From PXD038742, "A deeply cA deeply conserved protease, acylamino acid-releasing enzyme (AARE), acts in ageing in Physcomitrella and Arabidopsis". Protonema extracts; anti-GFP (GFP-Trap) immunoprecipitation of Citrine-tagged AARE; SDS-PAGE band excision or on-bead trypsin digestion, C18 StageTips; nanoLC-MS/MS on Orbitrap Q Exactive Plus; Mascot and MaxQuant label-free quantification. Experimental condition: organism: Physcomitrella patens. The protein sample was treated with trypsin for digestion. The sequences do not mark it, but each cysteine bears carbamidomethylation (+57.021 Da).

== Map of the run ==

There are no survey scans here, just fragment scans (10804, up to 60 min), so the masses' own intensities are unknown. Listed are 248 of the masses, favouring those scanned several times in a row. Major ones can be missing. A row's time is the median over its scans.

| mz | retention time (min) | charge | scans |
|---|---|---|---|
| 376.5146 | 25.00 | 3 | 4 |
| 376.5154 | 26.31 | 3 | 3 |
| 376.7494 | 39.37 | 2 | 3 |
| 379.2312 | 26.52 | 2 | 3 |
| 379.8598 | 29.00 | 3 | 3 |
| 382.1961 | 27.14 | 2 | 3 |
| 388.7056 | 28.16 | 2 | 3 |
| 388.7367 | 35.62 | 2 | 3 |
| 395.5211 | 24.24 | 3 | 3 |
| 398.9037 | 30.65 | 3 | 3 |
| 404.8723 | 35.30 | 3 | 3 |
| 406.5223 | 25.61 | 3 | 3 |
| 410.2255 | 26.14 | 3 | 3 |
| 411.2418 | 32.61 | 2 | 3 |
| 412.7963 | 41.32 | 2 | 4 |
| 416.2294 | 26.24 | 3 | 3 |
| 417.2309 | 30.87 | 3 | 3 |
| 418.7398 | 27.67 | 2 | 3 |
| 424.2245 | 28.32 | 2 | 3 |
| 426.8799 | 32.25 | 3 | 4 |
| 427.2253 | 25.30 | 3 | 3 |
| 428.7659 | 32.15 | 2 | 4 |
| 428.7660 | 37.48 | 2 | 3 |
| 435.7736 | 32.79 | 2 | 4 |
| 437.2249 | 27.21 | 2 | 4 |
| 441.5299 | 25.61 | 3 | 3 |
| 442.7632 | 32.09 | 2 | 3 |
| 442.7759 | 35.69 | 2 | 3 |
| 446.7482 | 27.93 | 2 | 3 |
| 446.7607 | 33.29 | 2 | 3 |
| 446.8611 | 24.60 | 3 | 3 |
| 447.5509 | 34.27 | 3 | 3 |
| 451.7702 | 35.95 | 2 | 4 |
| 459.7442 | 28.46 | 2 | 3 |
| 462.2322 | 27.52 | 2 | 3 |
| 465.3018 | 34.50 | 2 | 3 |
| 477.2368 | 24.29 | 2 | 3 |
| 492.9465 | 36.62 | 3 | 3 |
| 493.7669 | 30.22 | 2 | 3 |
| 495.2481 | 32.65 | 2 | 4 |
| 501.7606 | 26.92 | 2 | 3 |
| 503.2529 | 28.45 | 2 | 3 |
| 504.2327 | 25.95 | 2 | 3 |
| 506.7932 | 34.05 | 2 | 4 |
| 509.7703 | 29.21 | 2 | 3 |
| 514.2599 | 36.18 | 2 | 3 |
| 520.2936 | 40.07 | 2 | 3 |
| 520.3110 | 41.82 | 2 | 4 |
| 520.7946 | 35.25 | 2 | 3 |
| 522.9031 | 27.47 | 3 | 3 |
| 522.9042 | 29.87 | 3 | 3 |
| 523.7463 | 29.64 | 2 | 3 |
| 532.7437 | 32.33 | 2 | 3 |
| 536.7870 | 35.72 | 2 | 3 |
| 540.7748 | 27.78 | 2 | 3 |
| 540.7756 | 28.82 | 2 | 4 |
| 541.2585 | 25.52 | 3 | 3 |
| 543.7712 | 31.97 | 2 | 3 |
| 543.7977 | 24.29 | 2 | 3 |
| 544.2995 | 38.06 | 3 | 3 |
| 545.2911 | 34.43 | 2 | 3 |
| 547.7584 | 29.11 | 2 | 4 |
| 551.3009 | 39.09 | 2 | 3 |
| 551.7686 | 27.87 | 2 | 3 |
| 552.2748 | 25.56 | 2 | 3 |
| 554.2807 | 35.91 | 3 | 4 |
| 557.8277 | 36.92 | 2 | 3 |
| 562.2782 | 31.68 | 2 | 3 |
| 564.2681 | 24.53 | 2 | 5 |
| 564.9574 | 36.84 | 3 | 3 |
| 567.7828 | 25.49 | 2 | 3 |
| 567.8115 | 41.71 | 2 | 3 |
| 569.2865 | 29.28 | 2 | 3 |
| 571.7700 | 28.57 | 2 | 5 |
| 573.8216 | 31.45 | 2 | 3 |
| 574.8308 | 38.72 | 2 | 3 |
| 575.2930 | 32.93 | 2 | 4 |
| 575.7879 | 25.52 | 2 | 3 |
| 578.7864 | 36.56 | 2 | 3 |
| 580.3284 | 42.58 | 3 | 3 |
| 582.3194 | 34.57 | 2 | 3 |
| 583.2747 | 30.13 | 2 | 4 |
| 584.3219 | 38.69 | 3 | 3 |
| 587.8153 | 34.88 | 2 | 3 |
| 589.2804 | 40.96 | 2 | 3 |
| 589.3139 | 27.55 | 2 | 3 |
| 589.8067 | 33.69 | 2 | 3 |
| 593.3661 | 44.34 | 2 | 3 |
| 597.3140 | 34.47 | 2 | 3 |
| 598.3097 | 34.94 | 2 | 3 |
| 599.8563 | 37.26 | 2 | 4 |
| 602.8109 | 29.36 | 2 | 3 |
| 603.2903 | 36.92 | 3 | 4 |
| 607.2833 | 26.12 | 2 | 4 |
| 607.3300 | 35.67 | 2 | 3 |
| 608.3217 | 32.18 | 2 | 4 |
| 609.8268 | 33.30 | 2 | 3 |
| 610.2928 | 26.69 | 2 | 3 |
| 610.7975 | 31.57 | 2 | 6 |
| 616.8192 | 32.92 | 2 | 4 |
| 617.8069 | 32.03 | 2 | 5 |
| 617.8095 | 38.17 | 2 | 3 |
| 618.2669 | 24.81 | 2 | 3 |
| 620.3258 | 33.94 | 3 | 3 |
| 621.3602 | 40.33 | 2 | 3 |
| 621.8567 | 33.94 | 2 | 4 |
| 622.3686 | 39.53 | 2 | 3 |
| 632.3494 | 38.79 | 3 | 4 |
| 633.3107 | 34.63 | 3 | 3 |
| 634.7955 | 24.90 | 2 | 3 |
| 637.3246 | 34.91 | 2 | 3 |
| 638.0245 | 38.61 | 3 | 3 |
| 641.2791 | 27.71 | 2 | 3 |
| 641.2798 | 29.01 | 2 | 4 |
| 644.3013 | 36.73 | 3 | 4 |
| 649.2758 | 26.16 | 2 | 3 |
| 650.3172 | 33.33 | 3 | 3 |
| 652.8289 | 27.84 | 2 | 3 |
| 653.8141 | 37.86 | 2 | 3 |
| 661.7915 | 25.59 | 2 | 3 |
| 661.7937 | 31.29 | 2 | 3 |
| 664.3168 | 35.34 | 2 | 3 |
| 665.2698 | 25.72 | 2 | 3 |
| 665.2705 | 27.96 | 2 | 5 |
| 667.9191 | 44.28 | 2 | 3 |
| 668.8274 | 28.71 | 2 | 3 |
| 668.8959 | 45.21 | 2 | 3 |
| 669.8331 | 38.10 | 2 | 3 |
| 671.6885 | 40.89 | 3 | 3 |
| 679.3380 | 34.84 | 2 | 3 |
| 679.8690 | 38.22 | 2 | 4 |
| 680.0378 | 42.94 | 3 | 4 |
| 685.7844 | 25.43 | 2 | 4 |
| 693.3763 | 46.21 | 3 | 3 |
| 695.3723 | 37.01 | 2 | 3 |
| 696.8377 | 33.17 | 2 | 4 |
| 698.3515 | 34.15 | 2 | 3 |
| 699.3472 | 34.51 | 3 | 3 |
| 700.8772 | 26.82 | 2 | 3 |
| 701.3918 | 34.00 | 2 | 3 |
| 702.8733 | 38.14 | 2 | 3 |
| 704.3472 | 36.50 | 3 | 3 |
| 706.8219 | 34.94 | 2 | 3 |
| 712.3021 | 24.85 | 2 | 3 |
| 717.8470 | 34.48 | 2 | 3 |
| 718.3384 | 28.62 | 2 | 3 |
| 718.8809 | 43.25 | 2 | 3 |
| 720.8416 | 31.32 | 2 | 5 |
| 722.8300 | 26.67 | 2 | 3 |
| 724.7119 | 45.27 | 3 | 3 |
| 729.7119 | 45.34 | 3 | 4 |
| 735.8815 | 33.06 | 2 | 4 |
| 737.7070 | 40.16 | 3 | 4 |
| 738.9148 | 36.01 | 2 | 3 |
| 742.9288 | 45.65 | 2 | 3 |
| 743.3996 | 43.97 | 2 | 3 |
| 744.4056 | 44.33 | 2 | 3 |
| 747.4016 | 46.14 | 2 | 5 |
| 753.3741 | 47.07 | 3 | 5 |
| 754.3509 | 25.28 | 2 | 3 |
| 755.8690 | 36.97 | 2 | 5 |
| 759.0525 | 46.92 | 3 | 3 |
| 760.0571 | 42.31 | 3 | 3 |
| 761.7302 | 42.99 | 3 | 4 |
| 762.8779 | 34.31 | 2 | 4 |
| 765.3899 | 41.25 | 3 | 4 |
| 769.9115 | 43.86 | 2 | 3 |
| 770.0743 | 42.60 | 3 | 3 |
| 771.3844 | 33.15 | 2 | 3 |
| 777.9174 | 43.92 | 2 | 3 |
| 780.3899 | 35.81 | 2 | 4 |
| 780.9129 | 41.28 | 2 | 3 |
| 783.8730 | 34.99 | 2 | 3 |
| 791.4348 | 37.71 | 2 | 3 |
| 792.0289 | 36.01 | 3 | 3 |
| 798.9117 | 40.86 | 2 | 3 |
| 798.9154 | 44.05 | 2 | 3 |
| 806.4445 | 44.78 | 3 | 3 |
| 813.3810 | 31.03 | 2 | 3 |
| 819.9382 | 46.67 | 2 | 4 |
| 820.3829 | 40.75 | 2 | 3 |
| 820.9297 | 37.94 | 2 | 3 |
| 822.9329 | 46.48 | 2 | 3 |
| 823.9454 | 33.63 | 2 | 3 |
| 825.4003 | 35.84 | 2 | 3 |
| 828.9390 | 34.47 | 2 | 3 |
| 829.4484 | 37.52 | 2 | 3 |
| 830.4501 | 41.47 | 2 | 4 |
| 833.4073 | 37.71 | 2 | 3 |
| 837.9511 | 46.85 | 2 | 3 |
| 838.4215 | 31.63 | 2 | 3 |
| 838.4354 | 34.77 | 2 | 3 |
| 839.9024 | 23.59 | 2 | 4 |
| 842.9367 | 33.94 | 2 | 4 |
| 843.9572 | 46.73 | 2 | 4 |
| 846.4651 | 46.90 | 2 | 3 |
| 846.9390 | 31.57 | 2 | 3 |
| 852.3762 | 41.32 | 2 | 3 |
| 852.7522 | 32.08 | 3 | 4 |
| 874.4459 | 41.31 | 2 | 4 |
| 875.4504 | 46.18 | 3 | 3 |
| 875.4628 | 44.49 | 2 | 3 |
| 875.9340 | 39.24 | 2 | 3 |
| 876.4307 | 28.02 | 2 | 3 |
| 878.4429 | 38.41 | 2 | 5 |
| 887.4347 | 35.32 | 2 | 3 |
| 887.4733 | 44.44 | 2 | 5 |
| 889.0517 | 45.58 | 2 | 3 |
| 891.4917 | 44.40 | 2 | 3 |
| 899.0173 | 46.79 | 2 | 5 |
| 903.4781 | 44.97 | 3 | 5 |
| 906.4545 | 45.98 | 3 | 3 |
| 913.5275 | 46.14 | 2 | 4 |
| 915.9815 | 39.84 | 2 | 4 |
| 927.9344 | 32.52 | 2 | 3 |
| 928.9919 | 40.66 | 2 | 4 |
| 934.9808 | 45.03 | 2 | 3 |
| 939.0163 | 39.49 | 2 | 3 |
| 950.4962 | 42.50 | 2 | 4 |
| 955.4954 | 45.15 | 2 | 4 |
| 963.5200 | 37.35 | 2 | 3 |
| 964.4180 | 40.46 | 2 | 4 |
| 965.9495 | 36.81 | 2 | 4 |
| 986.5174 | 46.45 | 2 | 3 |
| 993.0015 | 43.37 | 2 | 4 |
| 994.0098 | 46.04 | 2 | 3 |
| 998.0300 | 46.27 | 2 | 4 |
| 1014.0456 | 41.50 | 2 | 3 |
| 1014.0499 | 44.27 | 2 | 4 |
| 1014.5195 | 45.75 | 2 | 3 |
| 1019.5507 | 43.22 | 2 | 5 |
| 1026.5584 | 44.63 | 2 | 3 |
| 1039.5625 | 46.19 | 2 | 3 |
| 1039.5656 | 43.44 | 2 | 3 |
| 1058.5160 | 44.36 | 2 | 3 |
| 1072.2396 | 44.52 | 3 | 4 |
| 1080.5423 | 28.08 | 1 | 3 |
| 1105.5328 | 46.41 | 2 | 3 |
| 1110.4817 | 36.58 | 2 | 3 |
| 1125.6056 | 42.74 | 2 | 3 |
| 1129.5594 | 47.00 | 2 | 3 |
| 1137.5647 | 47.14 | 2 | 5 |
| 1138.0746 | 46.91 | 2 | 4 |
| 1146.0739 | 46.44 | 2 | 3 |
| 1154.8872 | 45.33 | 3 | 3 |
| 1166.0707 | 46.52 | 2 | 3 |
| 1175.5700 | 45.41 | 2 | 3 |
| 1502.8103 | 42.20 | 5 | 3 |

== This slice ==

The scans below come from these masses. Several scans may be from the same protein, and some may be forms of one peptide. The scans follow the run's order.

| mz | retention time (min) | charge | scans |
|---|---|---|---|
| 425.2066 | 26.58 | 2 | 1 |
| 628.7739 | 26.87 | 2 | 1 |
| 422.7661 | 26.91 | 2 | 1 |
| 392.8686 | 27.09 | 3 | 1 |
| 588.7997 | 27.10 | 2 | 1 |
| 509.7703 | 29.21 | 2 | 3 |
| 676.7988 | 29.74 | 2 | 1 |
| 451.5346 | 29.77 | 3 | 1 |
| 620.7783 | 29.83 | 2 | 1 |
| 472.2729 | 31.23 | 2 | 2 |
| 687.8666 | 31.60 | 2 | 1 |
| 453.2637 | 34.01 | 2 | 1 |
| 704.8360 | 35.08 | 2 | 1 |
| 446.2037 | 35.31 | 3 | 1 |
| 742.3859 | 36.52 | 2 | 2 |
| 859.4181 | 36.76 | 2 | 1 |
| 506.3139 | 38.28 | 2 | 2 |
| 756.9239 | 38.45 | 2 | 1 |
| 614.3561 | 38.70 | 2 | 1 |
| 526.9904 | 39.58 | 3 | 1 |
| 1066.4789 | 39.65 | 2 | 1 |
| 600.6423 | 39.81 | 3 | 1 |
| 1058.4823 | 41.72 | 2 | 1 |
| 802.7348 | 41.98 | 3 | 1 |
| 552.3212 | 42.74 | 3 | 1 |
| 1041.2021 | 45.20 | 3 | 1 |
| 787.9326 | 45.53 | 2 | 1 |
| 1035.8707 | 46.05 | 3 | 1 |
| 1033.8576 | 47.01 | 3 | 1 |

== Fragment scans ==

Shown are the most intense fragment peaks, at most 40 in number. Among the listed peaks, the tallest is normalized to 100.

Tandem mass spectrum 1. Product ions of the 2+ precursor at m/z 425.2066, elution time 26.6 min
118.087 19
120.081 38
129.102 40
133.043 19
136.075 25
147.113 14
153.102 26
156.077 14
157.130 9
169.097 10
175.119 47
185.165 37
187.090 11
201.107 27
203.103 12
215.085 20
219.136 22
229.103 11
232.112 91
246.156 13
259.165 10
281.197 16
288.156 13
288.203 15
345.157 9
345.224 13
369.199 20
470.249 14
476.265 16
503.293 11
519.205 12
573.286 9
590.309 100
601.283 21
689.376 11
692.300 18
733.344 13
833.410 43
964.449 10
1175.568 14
Ranked matches:
* CVNMVAR [99%]
Protein: Glutamate decarboxylase (LOC112291391, A0A2K1JIQ4, Physcomitrium patens)
Explained peaks: 590.31 [y5], 232.11 [a2], 175.12 [y1], 133.04 [a1], 476.27 [y4], 246.16 [y2], 345.22 [y3], 689.38 [y6], 573.29 [y5-17], 345.16 [internal VNM]

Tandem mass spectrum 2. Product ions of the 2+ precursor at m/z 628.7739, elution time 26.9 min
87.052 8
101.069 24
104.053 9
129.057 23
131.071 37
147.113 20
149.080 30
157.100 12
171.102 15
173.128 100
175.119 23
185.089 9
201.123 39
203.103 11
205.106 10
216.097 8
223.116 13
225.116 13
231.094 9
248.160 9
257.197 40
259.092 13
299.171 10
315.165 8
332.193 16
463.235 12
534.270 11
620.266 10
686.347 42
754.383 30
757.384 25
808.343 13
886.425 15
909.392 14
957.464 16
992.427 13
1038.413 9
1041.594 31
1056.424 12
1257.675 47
Ranked matches:
* SIM(ox)TNCAMNAK [99%]
Protein: Glutamate decarboxylase (LOC112291391, A0A2K1JIQ4, Physcomitrium patens)
Explained peaks: 173.13 [a2], 201.12 [b2], 147.11 [y1], 332.19 [y3], 909.39 [y8], 808.34 [y7], 992.43 [y9-64], 463.24 [y4], 1056.42 [y9], 534.27 [y5], 620.27 [parent-17(2+)], 104.05 [imm. M], 1038.41 [y9-18], 315.17 [y3-17]

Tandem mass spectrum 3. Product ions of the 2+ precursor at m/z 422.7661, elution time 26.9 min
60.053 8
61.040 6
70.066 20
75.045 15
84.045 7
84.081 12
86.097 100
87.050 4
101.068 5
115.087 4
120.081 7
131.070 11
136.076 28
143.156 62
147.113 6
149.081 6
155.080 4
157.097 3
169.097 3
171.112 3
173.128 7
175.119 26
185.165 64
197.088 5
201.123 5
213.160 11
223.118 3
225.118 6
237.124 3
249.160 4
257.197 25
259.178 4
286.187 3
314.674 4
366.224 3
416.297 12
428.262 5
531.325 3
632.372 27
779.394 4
Ranked matches:
* LVTDIKR [98%]
Protein: Glutamate decarboxylase (LOC112291391, A0A2K1JIQ4, Physcomitrium patens)
Explained peaks: 86.10 [imm. L/I], 185.17 [a2], 632.37 [y5], 175.12 [y1], 84.08 [imm. K-17], 416.30 [y3], 213.16 [b2], 173.13 [internal VT-28], 201.12 [internal VT], 286.19 [y2-17], 366.22 [y6(2+)], 531.33 [y4]

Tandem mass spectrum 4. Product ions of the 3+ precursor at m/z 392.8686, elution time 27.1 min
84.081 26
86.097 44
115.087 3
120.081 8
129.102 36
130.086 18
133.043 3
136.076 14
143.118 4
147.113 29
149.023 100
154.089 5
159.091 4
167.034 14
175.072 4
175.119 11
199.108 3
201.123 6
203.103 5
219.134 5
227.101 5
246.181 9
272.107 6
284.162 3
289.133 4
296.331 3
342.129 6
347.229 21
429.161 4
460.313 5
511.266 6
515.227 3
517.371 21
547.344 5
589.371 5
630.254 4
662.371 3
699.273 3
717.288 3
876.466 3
Ranked matches:
* CKPEDSITVK [99%]
Protein: Small ribosomal subunit protein uS4c (rps4, Q6YXP3, Physcomitrium patens)
Explained peaks: 86.10 [imm. L/I], 129.10 [y1-18], 147.11 [y1], 84.08 [imm. K-17], 347.23 [y3], 130.09 [y1-17], 246.18 [y2], 342.13 [internal PED], 272.11 [b2-17], 547.34 [y5], 460.31 [y4], 289.13 [b2], 429.16 [internal PEDS], 630.25 [b5], 699.27 [b6-18], 515.23 [b4], 662.37 [y6], 717.29 [b6], 133.04 [a1]

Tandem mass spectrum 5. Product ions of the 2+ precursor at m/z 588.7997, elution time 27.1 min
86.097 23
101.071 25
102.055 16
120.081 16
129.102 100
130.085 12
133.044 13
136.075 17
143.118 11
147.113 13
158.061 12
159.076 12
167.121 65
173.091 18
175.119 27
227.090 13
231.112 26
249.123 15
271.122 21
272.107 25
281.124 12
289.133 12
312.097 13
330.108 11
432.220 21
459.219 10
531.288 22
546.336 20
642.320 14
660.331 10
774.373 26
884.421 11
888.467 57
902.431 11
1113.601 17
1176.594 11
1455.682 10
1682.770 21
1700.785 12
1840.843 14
Ranked matches:
* CKPEDSITVK [60%]
Protein: Small ribosomal subunit protein uS4c (rps4, Q6YXP3, Physcomitrium patens), if the peptide is right
Explained peaks: 129.10 [y1-18], 888.47 [y8], 774.37 [y7-17], 272.11 [b2-17], 86.10 [imm. L/I], 271.12 [b2-18], 102.06 [imm. E], 147.11 [y1], 133.04 [a1], 130.09 [y1-17], 289.13 [b2], 1176.59 [parent]

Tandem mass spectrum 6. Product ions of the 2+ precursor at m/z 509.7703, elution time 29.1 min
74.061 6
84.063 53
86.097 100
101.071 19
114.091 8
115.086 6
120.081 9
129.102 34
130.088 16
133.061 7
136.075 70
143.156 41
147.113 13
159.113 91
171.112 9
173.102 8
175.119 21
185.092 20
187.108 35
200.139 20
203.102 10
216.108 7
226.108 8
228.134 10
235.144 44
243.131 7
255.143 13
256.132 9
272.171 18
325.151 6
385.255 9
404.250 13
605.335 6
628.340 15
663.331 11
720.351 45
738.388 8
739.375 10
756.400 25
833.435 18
Ranked matches:
* YVQNELPR [99%]
Protein: a variant or close relative of Glutamate decarboxylase (LOC112291391, A0A2K1JIQ4, Physcomitrium patens)
Explained peaks: 86.10 [imm. L/I], 136.08 [imm. Y], 235.14 [a2], 756.40 [y6], 175.12 [y1], 101.07 [imm. Q], 272.17 [y2], 628.34 [y5], 255.14 [y2-17], 739.38 [y6-17], 385.26 [y3], 738.39 [y6-18]

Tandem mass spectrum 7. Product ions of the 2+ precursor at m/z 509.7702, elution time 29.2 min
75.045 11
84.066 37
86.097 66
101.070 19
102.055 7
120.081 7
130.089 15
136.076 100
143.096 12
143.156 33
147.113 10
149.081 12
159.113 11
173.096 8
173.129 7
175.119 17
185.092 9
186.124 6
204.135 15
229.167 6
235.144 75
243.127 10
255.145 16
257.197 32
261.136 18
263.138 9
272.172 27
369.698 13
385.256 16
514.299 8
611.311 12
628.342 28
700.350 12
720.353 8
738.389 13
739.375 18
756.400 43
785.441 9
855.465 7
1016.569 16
The same precursor as scan 6 and at about the same time. Shared peaks include that scan's y1, y2, y3, y5 and y6.
Ranked matches:
* YVQNELPR [99%]
Protein: a variant or close relative of Glutamate decarboxylase (LOC112291391, A0A2K1JIQ4, Physcomitrium patens)
Explained peaks: 136.08 [imm. Y], 235.14 [a2], 86.10 [imm. L/I], 756.40 [y6], 628.34 [y5], 272.17 [y2], 101.07 [imm. Q], 739.38 [y6-17], 175.12 [y1], 385.26 [y3], 255.15 [y2-17], 369.70 [y6-18(2+)], 738.39 [y6-18], 611.31 [y5-17], 263.14 [b2], 514.30 [y4], 102.06 [imm. E], 855.47 [y7]

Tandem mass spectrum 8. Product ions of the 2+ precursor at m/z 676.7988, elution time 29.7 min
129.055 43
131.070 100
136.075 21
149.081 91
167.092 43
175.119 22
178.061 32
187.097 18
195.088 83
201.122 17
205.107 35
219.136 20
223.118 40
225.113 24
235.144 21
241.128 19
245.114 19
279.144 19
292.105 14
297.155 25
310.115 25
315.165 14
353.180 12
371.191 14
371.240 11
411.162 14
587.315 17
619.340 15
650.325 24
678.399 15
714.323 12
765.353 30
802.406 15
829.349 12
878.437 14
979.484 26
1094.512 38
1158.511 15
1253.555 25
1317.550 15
Ranked matches:
* GHDTIDSM(ox)FASR [99%]
Protein: Glutamate decarboxylase (LOC112291391, A0A2K1JIQ4, Physcomitrium patens)
Explained peaks: 195.09 [b2], 167.09 [a2], 1094.51 [y10-64], 765.35 [y7-64], 979.48 [y9-64], 310.12 [b3], 650.33 [y6-64], 175.12 [y1], 1158.51 [y10], 411.16 [b4], 878.44 [y8-64], 292.11 [b3-18], 829.35 [y7], 714.32 [y6]

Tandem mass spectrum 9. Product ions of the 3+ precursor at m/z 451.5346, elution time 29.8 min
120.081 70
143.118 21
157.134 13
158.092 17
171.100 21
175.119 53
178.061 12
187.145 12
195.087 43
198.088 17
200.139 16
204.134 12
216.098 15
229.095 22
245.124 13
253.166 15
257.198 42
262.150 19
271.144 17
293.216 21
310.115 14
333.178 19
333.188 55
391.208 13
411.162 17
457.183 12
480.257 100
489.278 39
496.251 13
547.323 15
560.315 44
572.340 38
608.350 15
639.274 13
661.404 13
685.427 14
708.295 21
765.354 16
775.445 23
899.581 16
The same neutral mass as scan 8, in a different charge state and at about the same time. The peaks in common include scan 8's b2, b3, b4 and y1.
Ranked matches:
* GHDTIDSM(ox)FASR [99%]
Protein: Glutamate decarboxylase (LOC112291391, A0A2K1JIQ4, Physcomitrium patens)
Explained peaks: 480.26 [y4], 120.08 [imm. F], 333.19 [y3], 175.12 [y1], 195.09 [b2], 708.30 [b7-18], 262.15 [y2], 411.16 [b4], 158.09 [y1-17], 765.35 [y7-64], 310.12 [b3], 245.12 [y2-17], 639.27 [b6]

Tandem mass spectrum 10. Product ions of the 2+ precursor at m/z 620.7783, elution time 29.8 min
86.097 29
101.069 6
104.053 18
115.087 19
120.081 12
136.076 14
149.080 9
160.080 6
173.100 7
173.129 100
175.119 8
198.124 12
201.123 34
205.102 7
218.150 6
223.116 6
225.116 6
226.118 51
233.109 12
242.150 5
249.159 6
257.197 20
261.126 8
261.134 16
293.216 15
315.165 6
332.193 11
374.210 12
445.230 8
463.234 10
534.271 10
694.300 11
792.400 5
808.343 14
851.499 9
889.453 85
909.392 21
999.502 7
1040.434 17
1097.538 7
Compared with scan 2, this peptide measures about 15.99 Da lighter. The peaks in common include that scan's b2, y3, y4, y5, y7 and y8. Moved by the same mass: that scan's y9 to 1040.43.
Ranked matches:
* SIMTNCAMNAK [99%]
Protein: Glutamate decarboxylase (LOC112291391, A0A2K1JIQ4, Physcomitrium patens)
Explained peaks: 173.13 [a2], 201.12 [b2], 86.10 [imm. L/I], 909.39 [y8], 104.05 [imm. M], 1040.43 [y9], 808.34 [y7], 332.19 [y3], 694.30 [y6], 534.27 [y5], 463.23 [y4], 315.17 [y3-17], 218.15 [y2]

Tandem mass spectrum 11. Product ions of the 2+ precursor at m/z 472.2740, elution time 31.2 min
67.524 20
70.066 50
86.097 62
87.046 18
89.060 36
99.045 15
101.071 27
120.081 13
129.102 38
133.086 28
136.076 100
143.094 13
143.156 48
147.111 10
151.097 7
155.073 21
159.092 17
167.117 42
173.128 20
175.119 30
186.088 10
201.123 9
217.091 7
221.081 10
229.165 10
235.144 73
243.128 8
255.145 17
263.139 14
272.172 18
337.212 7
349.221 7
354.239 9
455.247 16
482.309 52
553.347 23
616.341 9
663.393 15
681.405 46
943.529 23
Ranked matches:
* YVQAPLPR [99%]
Protein: a variant or close relative of Glutamate decarboxylase (LOC112291391, A0A2K1JIQ4, Physcomitrium patens)
Explained peaks: 136.08 [imm. Y], 235.14 [a2], 86.10 [imm. L/I], 482.31 [y4], 70.07 [imm. P], 681.41 [y6], 175.12 [y1], 101.07 [imm. Q], 553.35 [y5], 272.17 [y2], 255.15 [y2-17], 263.14 [b2]

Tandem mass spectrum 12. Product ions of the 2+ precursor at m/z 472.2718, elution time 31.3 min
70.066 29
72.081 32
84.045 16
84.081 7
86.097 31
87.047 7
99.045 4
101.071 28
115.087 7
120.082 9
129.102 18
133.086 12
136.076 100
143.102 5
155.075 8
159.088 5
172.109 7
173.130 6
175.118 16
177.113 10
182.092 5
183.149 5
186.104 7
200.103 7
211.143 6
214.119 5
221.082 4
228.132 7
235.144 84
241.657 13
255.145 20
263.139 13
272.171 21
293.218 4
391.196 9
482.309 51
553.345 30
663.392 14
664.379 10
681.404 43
The same precursor as scan 11 and at about the same time. Recurring here: scan 11's b2, y1, y2, y4, y5 and y6.
Ranked matches:
* YVQAPLPR [99%]
Protein: a variant or close relative of Glutamate decarboxylase (LOC112291391, A0A2K1JIQ4, Physcomitrium patens)
Explained peaks: 136.08 [imm. Y], 235.14 [a2], 482.31 [y4], 681.40 [y6], 72.08 [imm. V], 86.10 [imm. L/I], 553.35 [y5], 70.07 [imm. P], 101.07 [imm. Q], 272.17 [y2], 255.15 [y2-17], 175.12 [y1], 84.05 [imm. Q-17], 241.66 [y4(2+)], 263.14 [b2], 664.38 [y6-17], 391.20 [b3], 200.10 [internal QA], 228.13 [internal VQ], 172.11 [internal QA-28], 211.14 [internal PL], 183.15 [internal PL-28]

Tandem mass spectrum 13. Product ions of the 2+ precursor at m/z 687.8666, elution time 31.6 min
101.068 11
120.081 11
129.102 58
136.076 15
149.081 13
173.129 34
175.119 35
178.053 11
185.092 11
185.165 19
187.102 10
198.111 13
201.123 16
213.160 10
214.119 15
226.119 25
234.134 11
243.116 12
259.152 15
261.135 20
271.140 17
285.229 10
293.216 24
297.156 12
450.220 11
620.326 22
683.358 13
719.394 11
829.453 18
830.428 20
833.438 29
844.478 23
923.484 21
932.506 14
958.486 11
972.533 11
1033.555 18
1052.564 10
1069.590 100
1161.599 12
Ranked matches:
* VNGATVNVGIDTSK [99%]
Protein: KOW domain-containing protein (LOC112287319, A0A2K1JYK7, Physcomitrium patens)
Explained peaks: 129.10 [y1-18], 833.44 [y8], 620.33 [y6], 1033.56 [y10], 271.14 [b3], 214.12 [b2], 932.51 [y9], 719.39 [y7], 450.22 [y4]

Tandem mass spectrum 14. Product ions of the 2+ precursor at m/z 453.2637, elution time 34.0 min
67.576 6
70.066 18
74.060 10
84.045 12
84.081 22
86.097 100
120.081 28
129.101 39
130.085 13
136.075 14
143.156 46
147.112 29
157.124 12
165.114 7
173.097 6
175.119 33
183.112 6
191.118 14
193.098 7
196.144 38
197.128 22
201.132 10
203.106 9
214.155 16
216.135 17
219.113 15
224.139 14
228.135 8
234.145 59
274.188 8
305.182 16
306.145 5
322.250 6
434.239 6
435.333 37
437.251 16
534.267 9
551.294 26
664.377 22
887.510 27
Ranked matches:
* QLLNYVR [98%]
Protein: Small ribosomal subunit protein uS4c (rps4, Q6YXP3, Physcomitrium patens)
Explained peaks: 86.10 [imm. L/I], 175.12 [y1], 551.29 [y4], 664.38 [y5], 214.16 [a2], 437.25 [y3], 136.08 [imm. Y], 224.14 [b2-18], 84.05 [imm. Q-17], 534.27 [y4-17], 274.19 [y2]

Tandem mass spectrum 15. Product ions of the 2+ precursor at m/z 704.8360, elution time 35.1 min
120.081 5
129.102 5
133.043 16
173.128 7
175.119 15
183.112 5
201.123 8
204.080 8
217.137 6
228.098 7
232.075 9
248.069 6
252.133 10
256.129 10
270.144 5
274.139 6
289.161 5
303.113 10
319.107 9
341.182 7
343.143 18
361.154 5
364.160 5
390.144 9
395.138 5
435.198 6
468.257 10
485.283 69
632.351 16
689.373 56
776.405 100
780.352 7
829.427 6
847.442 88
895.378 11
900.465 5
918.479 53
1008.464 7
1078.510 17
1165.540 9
Ranked matches: no confident match

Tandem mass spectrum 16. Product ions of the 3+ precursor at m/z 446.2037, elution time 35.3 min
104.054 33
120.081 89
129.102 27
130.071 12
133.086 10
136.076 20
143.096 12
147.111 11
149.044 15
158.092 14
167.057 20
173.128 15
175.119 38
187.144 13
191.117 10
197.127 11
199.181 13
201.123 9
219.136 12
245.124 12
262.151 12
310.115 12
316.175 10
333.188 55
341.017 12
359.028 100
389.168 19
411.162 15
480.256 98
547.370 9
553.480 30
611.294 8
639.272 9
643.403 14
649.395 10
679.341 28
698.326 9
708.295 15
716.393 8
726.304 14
Against scan 9, the neutral mass is about 15.99 Da lighter. Shared peaks include scan 9's b3, b4, b6, y1, y2, y3 and y4.
Ranked matches:
* GHDTIDSMFASR [99%]
Protein: Glutamate decarboxylase (LOC112291391, A0A2K1JIQ4, Physcomitrium patens)
Explained peaks: 480.26 [y4], 120.08 [imm. F], 333.19 [y3], 175.12 [y1], 104.05 [imm. M], 708.30 [b7-18], 411.16 [b4], 726.30 [b7], 158.09 [y1-17], 310.12 [b3], 245.12 [y2-17], 262.15 [y2], 698.33 [y6], 639.27 [b6], 611.29 [y5]

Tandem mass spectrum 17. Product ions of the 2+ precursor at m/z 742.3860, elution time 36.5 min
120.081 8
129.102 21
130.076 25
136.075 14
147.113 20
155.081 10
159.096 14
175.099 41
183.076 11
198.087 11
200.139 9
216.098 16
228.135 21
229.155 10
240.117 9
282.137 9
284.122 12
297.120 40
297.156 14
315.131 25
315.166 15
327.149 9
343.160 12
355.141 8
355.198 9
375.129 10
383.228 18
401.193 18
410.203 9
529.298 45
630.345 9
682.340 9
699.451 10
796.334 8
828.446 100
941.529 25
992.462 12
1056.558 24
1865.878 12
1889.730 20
Ranked matches:
* EANLDLPTTPDAVK [99%]
Protein: Glutamate decarboxylase (LOC112291391, A0A2K1JIQ4, Physcomitrium patens)
Explained peaks: 828.45 [y8], 529.30 [y5], 297.12 [b3-18], 315.13 [b3], 941.53 [y9], 1056.56 [y10], 129.10 [y1-18], 228.14 [internal NL], 147.11 [y1], 343.16 [internal NLD], 284.12 [internal PDA], 183.08 [b2-18], 229.16 [y2-17], 410.20 [b4-18], 200.14 [internal NL-28], 630.35 [y6]

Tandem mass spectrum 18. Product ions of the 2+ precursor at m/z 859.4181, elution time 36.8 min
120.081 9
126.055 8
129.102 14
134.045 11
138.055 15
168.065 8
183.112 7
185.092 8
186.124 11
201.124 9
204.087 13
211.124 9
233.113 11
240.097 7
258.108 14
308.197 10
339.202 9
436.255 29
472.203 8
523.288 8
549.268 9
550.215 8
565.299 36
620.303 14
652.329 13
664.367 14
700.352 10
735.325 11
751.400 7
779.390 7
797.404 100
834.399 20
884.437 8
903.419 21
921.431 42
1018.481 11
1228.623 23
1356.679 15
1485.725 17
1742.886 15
Ranked matches:
* GKFTDADVSPPLQEVD [99%]
Protein: KOW domain-containing protein (LOC112287319, A0A2K1JYK7, Physcomitrium patens)
Explained peaks: 797.40 [y7], 921.43 [b9], 565.30 [internal PPLQE], 436.26 [internal PPLQ], 1228.62 [b12], 903.42 [b9-18], 834.40 [b8], 1485.73 [b14], 1356.68 [b13], 258.11 [internal QE], 664.37 [internal PPLQEV], 620.30 [b6], 735.33 [b7], 1018.48 [b10], 233.11 [y2], 186.12 [b2], 134.05 [y1], 700.35 [y6], 308.20 [internal PPL], 339.20 [internal PLQ], 549.27 [b5], 120.08 [imm. F], 472.20 [y4-18], 185.09 [internal SP], 884.44 [y8], 779.39 [y7-18], 240.10 [internal QE-18]

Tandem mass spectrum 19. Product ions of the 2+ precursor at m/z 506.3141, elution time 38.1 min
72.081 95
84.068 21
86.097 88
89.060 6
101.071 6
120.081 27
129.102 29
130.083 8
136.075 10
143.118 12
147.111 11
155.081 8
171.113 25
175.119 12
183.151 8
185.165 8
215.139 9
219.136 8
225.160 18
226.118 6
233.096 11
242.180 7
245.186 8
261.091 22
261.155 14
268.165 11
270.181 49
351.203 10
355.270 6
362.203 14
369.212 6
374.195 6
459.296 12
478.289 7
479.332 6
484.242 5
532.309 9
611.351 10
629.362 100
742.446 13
Ranked matches:
* LGVLPGLTNK [99%]
Protein: Small ribosomal subunit protein uS4c (rps4, Q6YXP3, Physcomitrium patens)
Explained peaks: 629.36 [y6], 72.08 [imm. V], 86.10 [imm. L/I], 270.18 [b3], 129.10 [y1-18], 171.11 [b2], 362.20 [y3], 261.16 [y2], 742.45 [y7], 143.12 [a2], 268.17 [internal LPG], 147.11 [y1], 611.35 [y6-18], 215.14 [internal LT], 532.31 [y5], 155.08 [internal PG], 369.21 [internal PGLT]

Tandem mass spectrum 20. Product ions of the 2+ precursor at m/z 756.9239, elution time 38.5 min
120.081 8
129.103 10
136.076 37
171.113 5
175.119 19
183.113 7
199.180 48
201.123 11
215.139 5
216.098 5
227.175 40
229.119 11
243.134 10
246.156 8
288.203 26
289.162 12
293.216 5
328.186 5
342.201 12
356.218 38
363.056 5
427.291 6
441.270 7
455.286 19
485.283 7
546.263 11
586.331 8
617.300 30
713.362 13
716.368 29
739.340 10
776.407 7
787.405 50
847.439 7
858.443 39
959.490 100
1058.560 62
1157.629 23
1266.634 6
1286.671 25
Ranked matches:
* LIEVVTAAVAQENR [99%]
Protein: Glutamate decarboxylase (LOC112291391, A0A2K1JIQ4, Physcomitrium patens)
Explained peaks: 959.49 [y9], 1058.56 [y10], 787.41 [y7], 199.18 [a2], 227.18 [b2], 858.44 [y8], 356.22 [b3], 617.30 [y5], 716.37 [y6], 1286.67 [y12], 1157.63 [y11], 455.29 [b4], 175.12 [y1], 342.20 [internal IEV], 289.16 [y2], 201.12 [internal VT], 229.12 [internal EV], 546.26 [y4], 243.13 [internal IE], 441.27 [internal IEVV], 183.11 [internal VT-18], 427.29 [a4], 328.19 [internal EVV], 215.14 [internal IE-28], 171.11 [internal AV]

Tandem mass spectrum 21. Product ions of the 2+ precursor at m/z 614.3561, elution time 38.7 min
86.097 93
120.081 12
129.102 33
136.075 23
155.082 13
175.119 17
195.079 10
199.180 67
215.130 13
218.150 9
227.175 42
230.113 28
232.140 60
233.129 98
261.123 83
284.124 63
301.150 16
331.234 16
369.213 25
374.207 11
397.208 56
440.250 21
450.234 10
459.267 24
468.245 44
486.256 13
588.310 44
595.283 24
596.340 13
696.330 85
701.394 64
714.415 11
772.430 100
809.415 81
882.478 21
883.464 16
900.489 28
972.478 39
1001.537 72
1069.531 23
Ranked matches:
* ILTQAIENLGR [99%]
Protein: Glutamate decarboxylase (LOC112291391, A0A2K1JIQ4, Physcomitrium patens)
Explained peaks: 772.43 [y7], 86.10 [imm. L/I], 1001.54 [y9], 199.18 [a2], 701.39 [y6], 232.14 [y2], 588.31 [y5], 227.18 [b2], 900.49 [y8], 230.11 [internal TQ], 459.27 [y4], 882.48 [y8-18], 175.12 [y1], 883.46 [y8-17], 301.15 [internal TQA]

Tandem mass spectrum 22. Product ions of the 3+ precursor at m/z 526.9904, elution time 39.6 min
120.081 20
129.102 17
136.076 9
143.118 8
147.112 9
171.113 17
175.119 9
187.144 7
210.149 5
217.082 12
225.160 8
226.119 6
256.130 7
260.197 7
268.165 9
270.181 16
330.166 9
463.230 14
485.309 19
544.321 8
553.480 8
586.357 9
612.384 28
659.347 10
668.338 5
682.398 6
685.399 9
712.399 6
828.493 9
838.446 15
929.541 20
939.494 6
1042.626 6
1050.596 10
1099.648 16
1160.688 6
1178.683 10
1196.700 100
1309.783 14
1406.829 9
Against scan 19, the neutral mass is about 567.34 Da heavier. Recurring here: scan 19's b2, b3 and y1. Shifted by that mass: that scan's y2 to 828.49 (y7 here), y3 to 929.54 (y8 here), y5 to 1099.65 (y10 here), y6 to 1196.70 (y11 here), y7 to 1309.78 (y12 here).
Ranked matches:
* LGVLPGLTNKTPQLK [99%]
Protein: Small ribosomal subunit protein uS4c (rps4, Q6YXP3, Physcomitrium patens)
Explained peaks: 1196.70 [y11], 929.54 [y8], 485.31 [y4], 171.11 [b2], 129.10 [y1-18], 1099.65 [y10], 270.18 [b3], 1309.78 [y12], 1178.68 [y11-18], 828.49 [y7], 586.36 [y5], 268.17 [internal LPG], 147.11 [y1], 143.12 [a2], 260.20 [y2], 226.12 [internal PQ], 1042.63 [y9]

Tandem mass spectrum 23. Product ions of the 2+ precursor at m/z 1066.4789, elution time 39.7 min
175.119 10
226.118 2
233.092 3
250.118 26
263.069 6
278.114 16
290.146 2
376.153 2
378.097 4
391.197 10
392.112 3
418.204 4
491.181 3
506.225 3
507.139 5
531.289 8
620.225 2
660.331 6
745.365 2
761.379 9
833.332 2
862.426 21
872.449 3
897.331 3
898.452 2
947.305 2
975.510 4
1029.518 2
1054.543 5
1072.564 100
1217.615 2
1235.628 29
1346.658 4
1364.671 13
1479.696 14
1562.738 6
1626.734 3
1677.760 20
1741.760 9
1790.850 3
Ranked matches:
* NYIDM(ox)DEYPITTELQDR [75%]
* NYIDM(ox)DEYPITTEIQDR [25%]
Protein: Glutamate decarboxylase (LOC112291391, A0A2K1JIQ4, Physcomitrium patens)
Explained peaks, taking the likeliest candidate: 1072.56 [y9], 1235.63 [y10], 250.12 [a2], 862.43 [y7], 1677.76 [y14-64], 278.11 [b2], 1479.70 [y12], 1364.67 [y11], 175.12 [y1], 391.20 [b3], 1741.76 [y14], 761.38 [y6], 531.29 [y4], 1562.74 [y13-64], 263.07 [internal DM(ox)], 660.33 [y5], 507.14 [internal DM(ox)DE], 975.51 [y8], 418.20 [y3], 1346.66 [y11-18], 378.10 [internal DM(ox)D], 1626.73 [y13], 1790.85 [y15-64], 506.23 [b4], 491.18 [internal IDM(ox)D], 897.33 [b7], 392.11 [internal M(ox)DE], 1217.62 [y10-18], 290.15 [y2], 833.33 [b7-64], 376.15 [internal IDM(ox)]

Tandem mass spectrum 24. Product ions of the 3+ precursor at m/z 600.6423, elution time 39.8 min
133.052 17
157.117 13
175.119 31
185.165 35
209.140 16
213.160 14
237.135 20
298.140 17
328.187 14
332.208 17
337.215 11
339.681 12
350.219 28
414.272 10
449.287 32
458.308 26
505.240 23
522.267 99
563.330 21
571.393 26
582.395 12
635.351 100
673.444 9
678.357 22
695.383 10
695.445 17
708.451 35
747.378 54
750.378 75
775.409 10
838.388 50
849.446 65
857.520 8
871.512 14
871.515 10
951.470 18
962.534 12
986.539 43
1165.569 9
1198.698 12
Ranked matches:
* HVLVNDCIVDIPSYR [99%]
Protein: Small ribosomal subunit protein uS4c (rps4, Q6YXP3, Physcomitrium patens)
Explained peaks: 635.35 [y5], 522.27 [y4], 750.38 [y6], 849.45 [y7], 838.39 [b7], 449.29 [b4], 175.12 [y1], 350.22 [b3], 505.24 [y4-17], 678.36 [b6], 563.33 [b5], 237.14 [b2], 951.47 [b8], 332.21 [b3-18], 209.14 [a2], 962.53 [y8], 339.68 [b6(2+)], 1165.57 [b10]
Likely co-fragmented peptide: VIDYHIGLLR (2+), giving 213.16 [b2], 328.19 [b3], 458.31 [y4], 571.39 [y5], 708.45 [y6], 871.52 [y7], 986.54 [y8]

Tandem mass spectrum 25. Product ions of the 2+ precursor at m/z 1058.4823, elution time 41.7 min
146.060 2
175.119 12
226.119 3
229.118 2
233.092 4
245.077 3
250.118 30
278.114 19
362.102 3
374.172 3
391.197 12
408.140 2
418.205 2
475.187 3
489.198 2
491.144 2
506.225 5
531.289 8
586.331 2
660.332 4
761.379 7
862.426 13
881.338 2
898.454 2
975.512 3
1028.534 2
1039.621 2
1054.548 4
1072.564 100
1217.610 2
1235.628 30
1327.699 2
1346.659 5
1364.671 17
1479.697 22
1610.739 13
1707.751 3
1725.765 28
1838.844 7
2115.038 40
Ranked matches:
* NYIDMDEYPITTELQDR [75%]
* NYIDMDEYPITTEIQDR [25%]
Protein: Glutamate decarboxylase (LOC112291391, A0A2K1JIQ4, Physcomitrium patens)
Explained peaks, taking the likeliest candidate: 1072.56 [y9], 250.12 [a2], 1235.63 [y10], 1725.77 [y14], 1479.70 [y12], 278.11 [b2], 1364.67 [y11], 1610.74 [y13], 862.43 [y7], 391.20 [b3], 175.12 [y1], 531.29 [y4], 761.38 [y6], 1838.84 [y15], 506.23 [b4], 1346.66 [y11-18], 1054.55 [y9-18], 660.33 [y5], 245.08 [internal DE], 975.51 [y8], 475.19 [internal IDMD], 374.17 [b3-17], 362.10 [internal DMD], 1707.75 [y14-18], 491.14 [internal DMDE], 418.21 [y3], 881.34 [b7], 489.20 [b4-17], 229.12 [internal ID], 408.14 [internal DEY], 1217.61 [y10-18]

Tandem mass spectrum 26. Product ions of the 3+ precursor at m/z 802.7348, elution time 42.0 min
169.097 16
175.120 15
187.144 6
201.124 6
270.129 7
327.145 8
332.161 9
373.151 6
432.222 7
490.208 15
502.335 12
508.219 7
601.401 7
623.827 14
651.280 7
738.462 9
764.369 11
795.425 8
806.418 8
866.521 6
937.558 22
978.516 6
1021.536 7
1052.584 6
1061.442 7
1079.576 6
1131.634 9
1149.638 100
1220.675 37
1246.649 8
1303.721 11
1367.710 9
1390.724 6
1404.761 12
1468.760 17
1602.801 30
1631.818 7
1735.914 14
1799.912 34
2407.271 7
Ranked matches:
* YGWTVPAYTM(ox)APDAQHVTLLR [99%]
Protein: Glutamate decarboxylase (LOC112291391, A0A2K1JIQ4, Physcomitrium patens)
Explained peaks: 1149.64 [y10], 1220.68 [y11], 1799.91 [y16], 937.56 [y8], 1468.76 [y13], 169.10 [internal PA], 175.12 [y1], 490.21 [b4-18], 1735.91 [y16-64], 502.34 [y4], 1404.76 [y13-64], 1367.71 [y12], 332.16 [internal PAY], 738.46 [y6], 1131.63 [y10-18], 508.22 [b4], 1631.82 [y14], 651.28 [internal PAYTM(ox)A], 601.40 [y5], 1052.58 [y9], 866.52 [y7], 201.12 [internal TV]

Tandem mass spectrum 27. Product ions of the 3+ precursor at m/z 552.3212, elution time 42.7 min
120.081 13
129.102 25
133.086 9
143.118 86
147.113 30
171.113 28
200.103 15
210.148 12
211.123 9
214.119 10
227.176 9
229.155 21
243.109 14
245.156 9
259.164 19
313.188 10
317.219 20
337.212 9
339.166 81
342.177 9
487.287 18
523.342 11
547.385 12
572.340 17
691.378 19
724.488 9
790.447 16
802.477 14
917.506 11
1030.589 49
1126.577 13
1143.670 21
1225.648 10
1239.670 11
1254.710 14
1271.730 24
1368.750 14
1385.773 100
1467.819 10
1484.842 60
Ranked matches:
* GLVNQILDRESIGLK [99%]
Protein: Small ribosomal subunit protein uS4c (rps4, Q6YXP3, Physcomitrium patens)
Explained peaks: 1385.77 [y12], 143.12 [a2], 1484.84 [y13], 1030.59 [y9], 147.11 [y1], 171.11 [b2], 129.10 [y1-18], 1271.73 [y11], 1143.67 [y10], 317.22 [y3], 572.34 [y10(2+)], 802.48 [y7], 1368.75 [y12-17], 1254.71 [y11-17], 243.11 [internal NQ], 917.51 [y8], 1225.65 [b11], 214.12 [internal VN], 1467.82 [y13-17], 227.18 [internal IL], 342.18 [internal VNQ]

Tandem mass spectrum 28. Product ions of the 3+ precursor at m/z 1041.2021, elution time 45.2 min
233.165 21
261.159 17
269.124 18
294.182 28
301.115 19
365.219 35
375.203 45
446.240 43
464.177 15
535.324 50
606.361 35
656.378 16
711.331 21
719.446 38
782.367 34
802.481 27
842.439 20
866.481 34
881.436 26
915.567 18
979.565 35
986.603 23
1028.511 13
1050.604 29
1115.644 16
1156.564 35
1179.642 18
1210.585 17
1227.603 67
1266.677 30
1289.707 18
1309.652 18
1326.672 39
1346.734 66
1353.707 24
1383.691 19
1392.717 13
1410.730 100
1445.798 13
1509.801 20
Ranked matches:
* LFNAPIGEGEQAVGAGTVGSSEAIM(ox)LAGLAFK [99%]
Protein: Glutamate decarboxylase (LOC112291391, A0A2K1JIQ4, Physcomitrium patens)
Explained peaks: 1410.73 [y14], 1227.60 [b12], 1346.73 [y14-64], 535.32 [y5], 375.20 [b3], 446.24 [b4], 1326.67 [b13], 719.45 [y7], 606.36 [y6], 365.22 [y3], 979.57 [y9], 1156.56 [b11], 866.48 [y8], 1266.68 [y12], 1050.60 [y10], 294.18 [y2], 802.48 [y8-64], 1353.71 [y13], 986.60 [y10-64], 233.17 [a2], 1509.80 [y15], 842.44 [b8], 1383.69 [b14], 1309.65 [b13-17], 1179.64 [y11], 1289.71 [y13-64], 915.57 [y9-64], 261.16 [b2], 1210.59 [b12-17], 656.38 [b6], 1115.64 [y11-64], 1028.51 [b10], 1392.72 [y14-18], 1445.80 [y15-64]

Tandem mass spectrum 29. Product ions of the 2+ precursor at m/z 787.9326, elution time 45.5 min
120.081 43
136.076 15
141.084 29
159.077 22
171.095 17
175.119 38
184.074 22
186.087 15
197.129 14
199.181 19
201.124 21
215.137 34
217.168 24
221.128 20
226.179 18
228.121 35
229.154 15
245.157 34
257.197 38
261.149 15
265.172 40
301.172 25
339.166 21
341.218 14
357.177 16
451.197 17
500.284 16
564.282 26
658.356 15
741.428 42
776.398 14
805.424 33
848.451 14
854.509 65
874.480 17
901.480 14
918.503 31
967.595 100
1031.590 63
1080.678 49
Ranked matches:
* GSTGQILLQLLEM(ox)R [90%]
Protein: Small ribosomal subunit protein uS4c (rps4, Q6YXP3, Physcomitrium patens)
Explained peaks: 967.60 [y8-64], 854.51 [y7-64], 1031.59 [y8], 1080.68 [y9-64], 741.43 [y6-64], 175.12 [y1], 805.42 [y6], 918.50 [y7], 564.28 [y4], 451.20 [y3], 500.28 [y4-64], 901.48 [y7-17]

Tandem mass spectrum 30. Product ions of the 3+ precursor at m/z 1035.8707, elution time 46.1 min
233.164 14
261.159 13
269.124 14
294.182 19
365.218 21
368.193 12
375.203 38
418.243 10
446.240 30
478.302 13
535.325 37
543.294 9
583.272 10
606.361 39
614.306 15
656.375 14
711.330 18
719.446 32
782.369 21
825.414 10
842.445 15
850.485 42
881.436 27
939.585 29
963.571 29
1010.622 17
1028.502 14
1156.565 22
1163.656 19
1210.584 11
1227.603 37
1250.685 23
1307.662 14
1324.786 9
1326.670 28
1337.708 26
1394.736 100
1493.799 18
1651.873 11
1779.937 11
Compared with scan 28, the neutral mass is about 15.99 Da lighter. Shared peaks include scan 28's b11, b12, b13, y2, y3, y5, y6 and y7. Moved by the same mass: scan 28's y8 to 850.49, y9 to 963.57, y11 to 1163.66, y12 to 1250.69, y13 to 1337.71.
Ranked matches:
* LFNAPIGEGEQAVGAGTVGSSEAIMLAGLAFK [99%]
Protein: Glutamate decarboxylase (LOC112291391, A0A2K1JIQ4, Physcomitrium patens)
Explained peaks: 1394.74 [y14], 850.49 [y8], 606.36 [y6], 375.20 [b3], 535.33 [y5], 1227.60 [b12], 719.45 [y7], 446.24 [b4], 963.57 [y9], 1326.67 [b13], 1337.71 [y13], 1250.69 [y12], 1156.57 [b11], 365.22 [y3], 294.18 [y2], 1163.66 [y11], 1493.80 [y15], 842.45 [b8], 233.16 [a2], 1028.50 [b10], 656.38 [b6], 261.16 [b2], 478.30 [y4], 1210.58 [b12-17], 1779.94 [y19], 1651.87 [y17], 825.41 [b8-17], 418.24 [a4], 583.27 [internal PIGEGE], 543.29 [b5]

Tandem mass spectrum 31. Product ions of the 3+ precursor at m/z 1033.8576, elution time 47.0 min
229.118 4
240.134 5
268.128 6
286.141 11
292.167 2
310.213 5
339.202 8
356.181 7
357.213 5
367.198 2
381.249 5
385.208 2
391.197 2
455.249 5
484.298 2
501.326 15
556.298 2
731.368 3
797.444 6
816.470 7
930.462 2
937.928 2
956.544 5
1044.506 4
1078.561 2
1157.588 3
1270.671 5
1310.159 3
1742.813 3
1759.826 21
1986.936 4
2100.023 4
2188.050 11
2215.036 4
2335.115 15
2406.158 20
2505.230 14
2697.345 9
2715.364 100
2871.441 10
Ranked matches:
* EVGVPLVAFSLLDSSNYTEFDISDGLRR [90%]
Protein: Glutamate decarboxylase (LOC112291391, A0A2K1JIQ4, Physcomitrium patens)
Explained peaks: 2715.36 [y24], 1759.83 [y15], 2406.16 [y21], 501.33 [y4], 2335.12 [y20], 2505.23 [y22], 2188.05 [y19], 286.14 [b3], 2871.44 [y26], 2697.35 [y24-18], 816.47 [y7], 268.13 [b3-18], 310.21 [internal VPL], 381.25 [internal PLVA], 357.21 [a4], 229.12 [b2], 1742.81 [y15-17], 937.93 [y16(2+)], 484.30 [y4-17], 367.20 [b4-18], 1078.56 [y9], 385.21 [b4]

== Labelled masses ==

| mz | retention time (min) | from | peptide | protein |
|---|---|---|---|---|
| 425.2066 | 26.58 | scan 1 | CVNMVAR | Glutamate decarboxylase (A0A2K1JIQ4) |
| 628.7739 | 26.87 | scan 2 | SIM(ox)TNCAMNAK | Glutamate decarboxylase (A0A2K1JIQ4) |
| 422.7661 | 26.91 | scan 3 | LVTDIKR | Glutamate decarboxylase (A0A2K1JIQ4) |
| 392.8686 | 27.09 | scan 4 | CKPEDSITVK | rps4 |
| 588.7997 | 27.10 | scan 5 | CKPEDSITVK (uncertain) | rps4, if the peptide is right |
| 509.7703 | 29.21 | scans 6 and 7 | YVQNELPR | a variant or close relative of Glutamate decarboxylase (A0A2K1JIQ4) |
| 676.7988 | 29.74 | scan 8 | GHDTIDSM(ox)FASR | Glutamate decarboxylase (A0A2K1JIQ4) |
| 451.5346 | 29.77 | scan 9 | GHDTIDSM(ox)FASR | Glutamate decarboxylase (A0A2K1JIQ4) |
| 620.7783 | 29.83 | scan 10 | SIMTNCAMNAK | Glutamate decarboxylase (A0A2K1JIQ4) |
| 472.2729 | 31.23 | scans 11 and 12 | YVQAPLPR | a variant or close relative of Glutamate decarboxylase (A0A2K1JIQ4) |
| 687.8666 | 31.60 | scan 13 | VNGATVNVGIDTSK | KOW domain-containing protein (A0A2K1JYK7) |
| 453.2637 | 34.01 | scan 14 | QLLNYVR | rps4 |
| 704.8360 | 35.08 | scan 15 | unknown | - |
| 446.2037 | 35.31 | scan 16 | GHDTIDSMFASR | Glutamate decarboxylase (A0A2K1JIQ4) |
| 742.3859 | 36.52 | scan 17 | EANLDLPTTPDAVK | Glutamate decarboxylase (A0A2K1JIQ4) |
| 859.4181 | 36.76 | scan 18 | GKFTDADVSPPLQEVD | KOW domain-containing protein (A0A2K1JYK7) |
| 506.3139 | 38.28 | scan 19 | LGVLPGLTNK | rps4 |
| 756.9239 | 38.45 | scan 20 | LIEVVTAAVAQENR | Glutamate decarboxylase (A0A2K1JIQ4) |
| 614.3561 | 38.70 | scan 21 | ILTQAIENLGR | Glutamate decarboxylase (A0A2K1JIQ4) |
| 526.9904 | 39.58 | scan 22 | LGVLPGLTNKTPQLK | rps4 |
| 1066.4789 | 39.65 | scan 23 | NYIDM(ox)DEYPITTELQDR (I or L uncertain) | Glutamate decarboxylase (A0A2K1JIQ4) |
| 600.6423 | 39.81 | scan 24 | HVLVNDCIVDIPSYR | rps4 |
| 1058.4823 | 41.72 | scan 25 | NYIDMDEYPITTELQDR (I or L uncertain) | Glutamate decarboxylase (A0A2K1JIQ4) |
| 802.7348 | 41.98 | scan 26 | YGWTVPAYTM(ox)APDAQHVTLLR | Glutamate decarboxylase (A0A2K1JIQ4) |
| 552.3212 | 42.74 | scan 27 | GLVNQILDRESIGLK | rps4 |
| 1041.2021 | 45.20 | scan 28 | LFNAPIGEGEQAVGAGTVGSSEAIM(ox)LAGLAFK | Glutamate decarboxylase (A0A2K1JIQ4) |
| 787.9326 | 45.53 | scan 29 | GSTGQILLQLLEM(ox)R | rps4 |
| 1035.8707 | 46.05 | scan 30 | LFNAPIGEGEQAVGAGTVGSSEAIMLAGLAFK | Glutamate decarboxylase (A0A2K1JIQ4) |
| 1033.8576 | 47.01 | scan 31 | EVGVPLVAFSLLDSSNYTEFDISDGLRR | Glutamate decarboxylase (A0A2K1JIQ4) |

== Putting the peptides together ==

- Scans 1, 2, 3, 6, 7, 8, 9, 10, 11, 12, 16, 17, 20, 21, 23, 25, 26, 28, 30 and 31: 13 peptides of Glutamate decarboxylase (LOC112291391, A0A2K1JIQ4, Physcomitrium patens) or of its close relatives.
- Scans 4, 14, 19, 22, 24, 27 and 29: 7 peptides of Small ribosomal subunit protein uS4c (rps4, Q6YXP3, Physcomitrium patens). These scans cover residues 15-29, 64-70, 77-90, 115-139 and 173-187 of its 201 residues. Scan 5 may belong here too.
- Scans 13 and 18: 2 peptides of KOW domain-containing protein (LOC112287319, A0A2K1JYK7, Physcomitrium patens). These scans cover residues 89-102 and 132-147 of its 147 residues.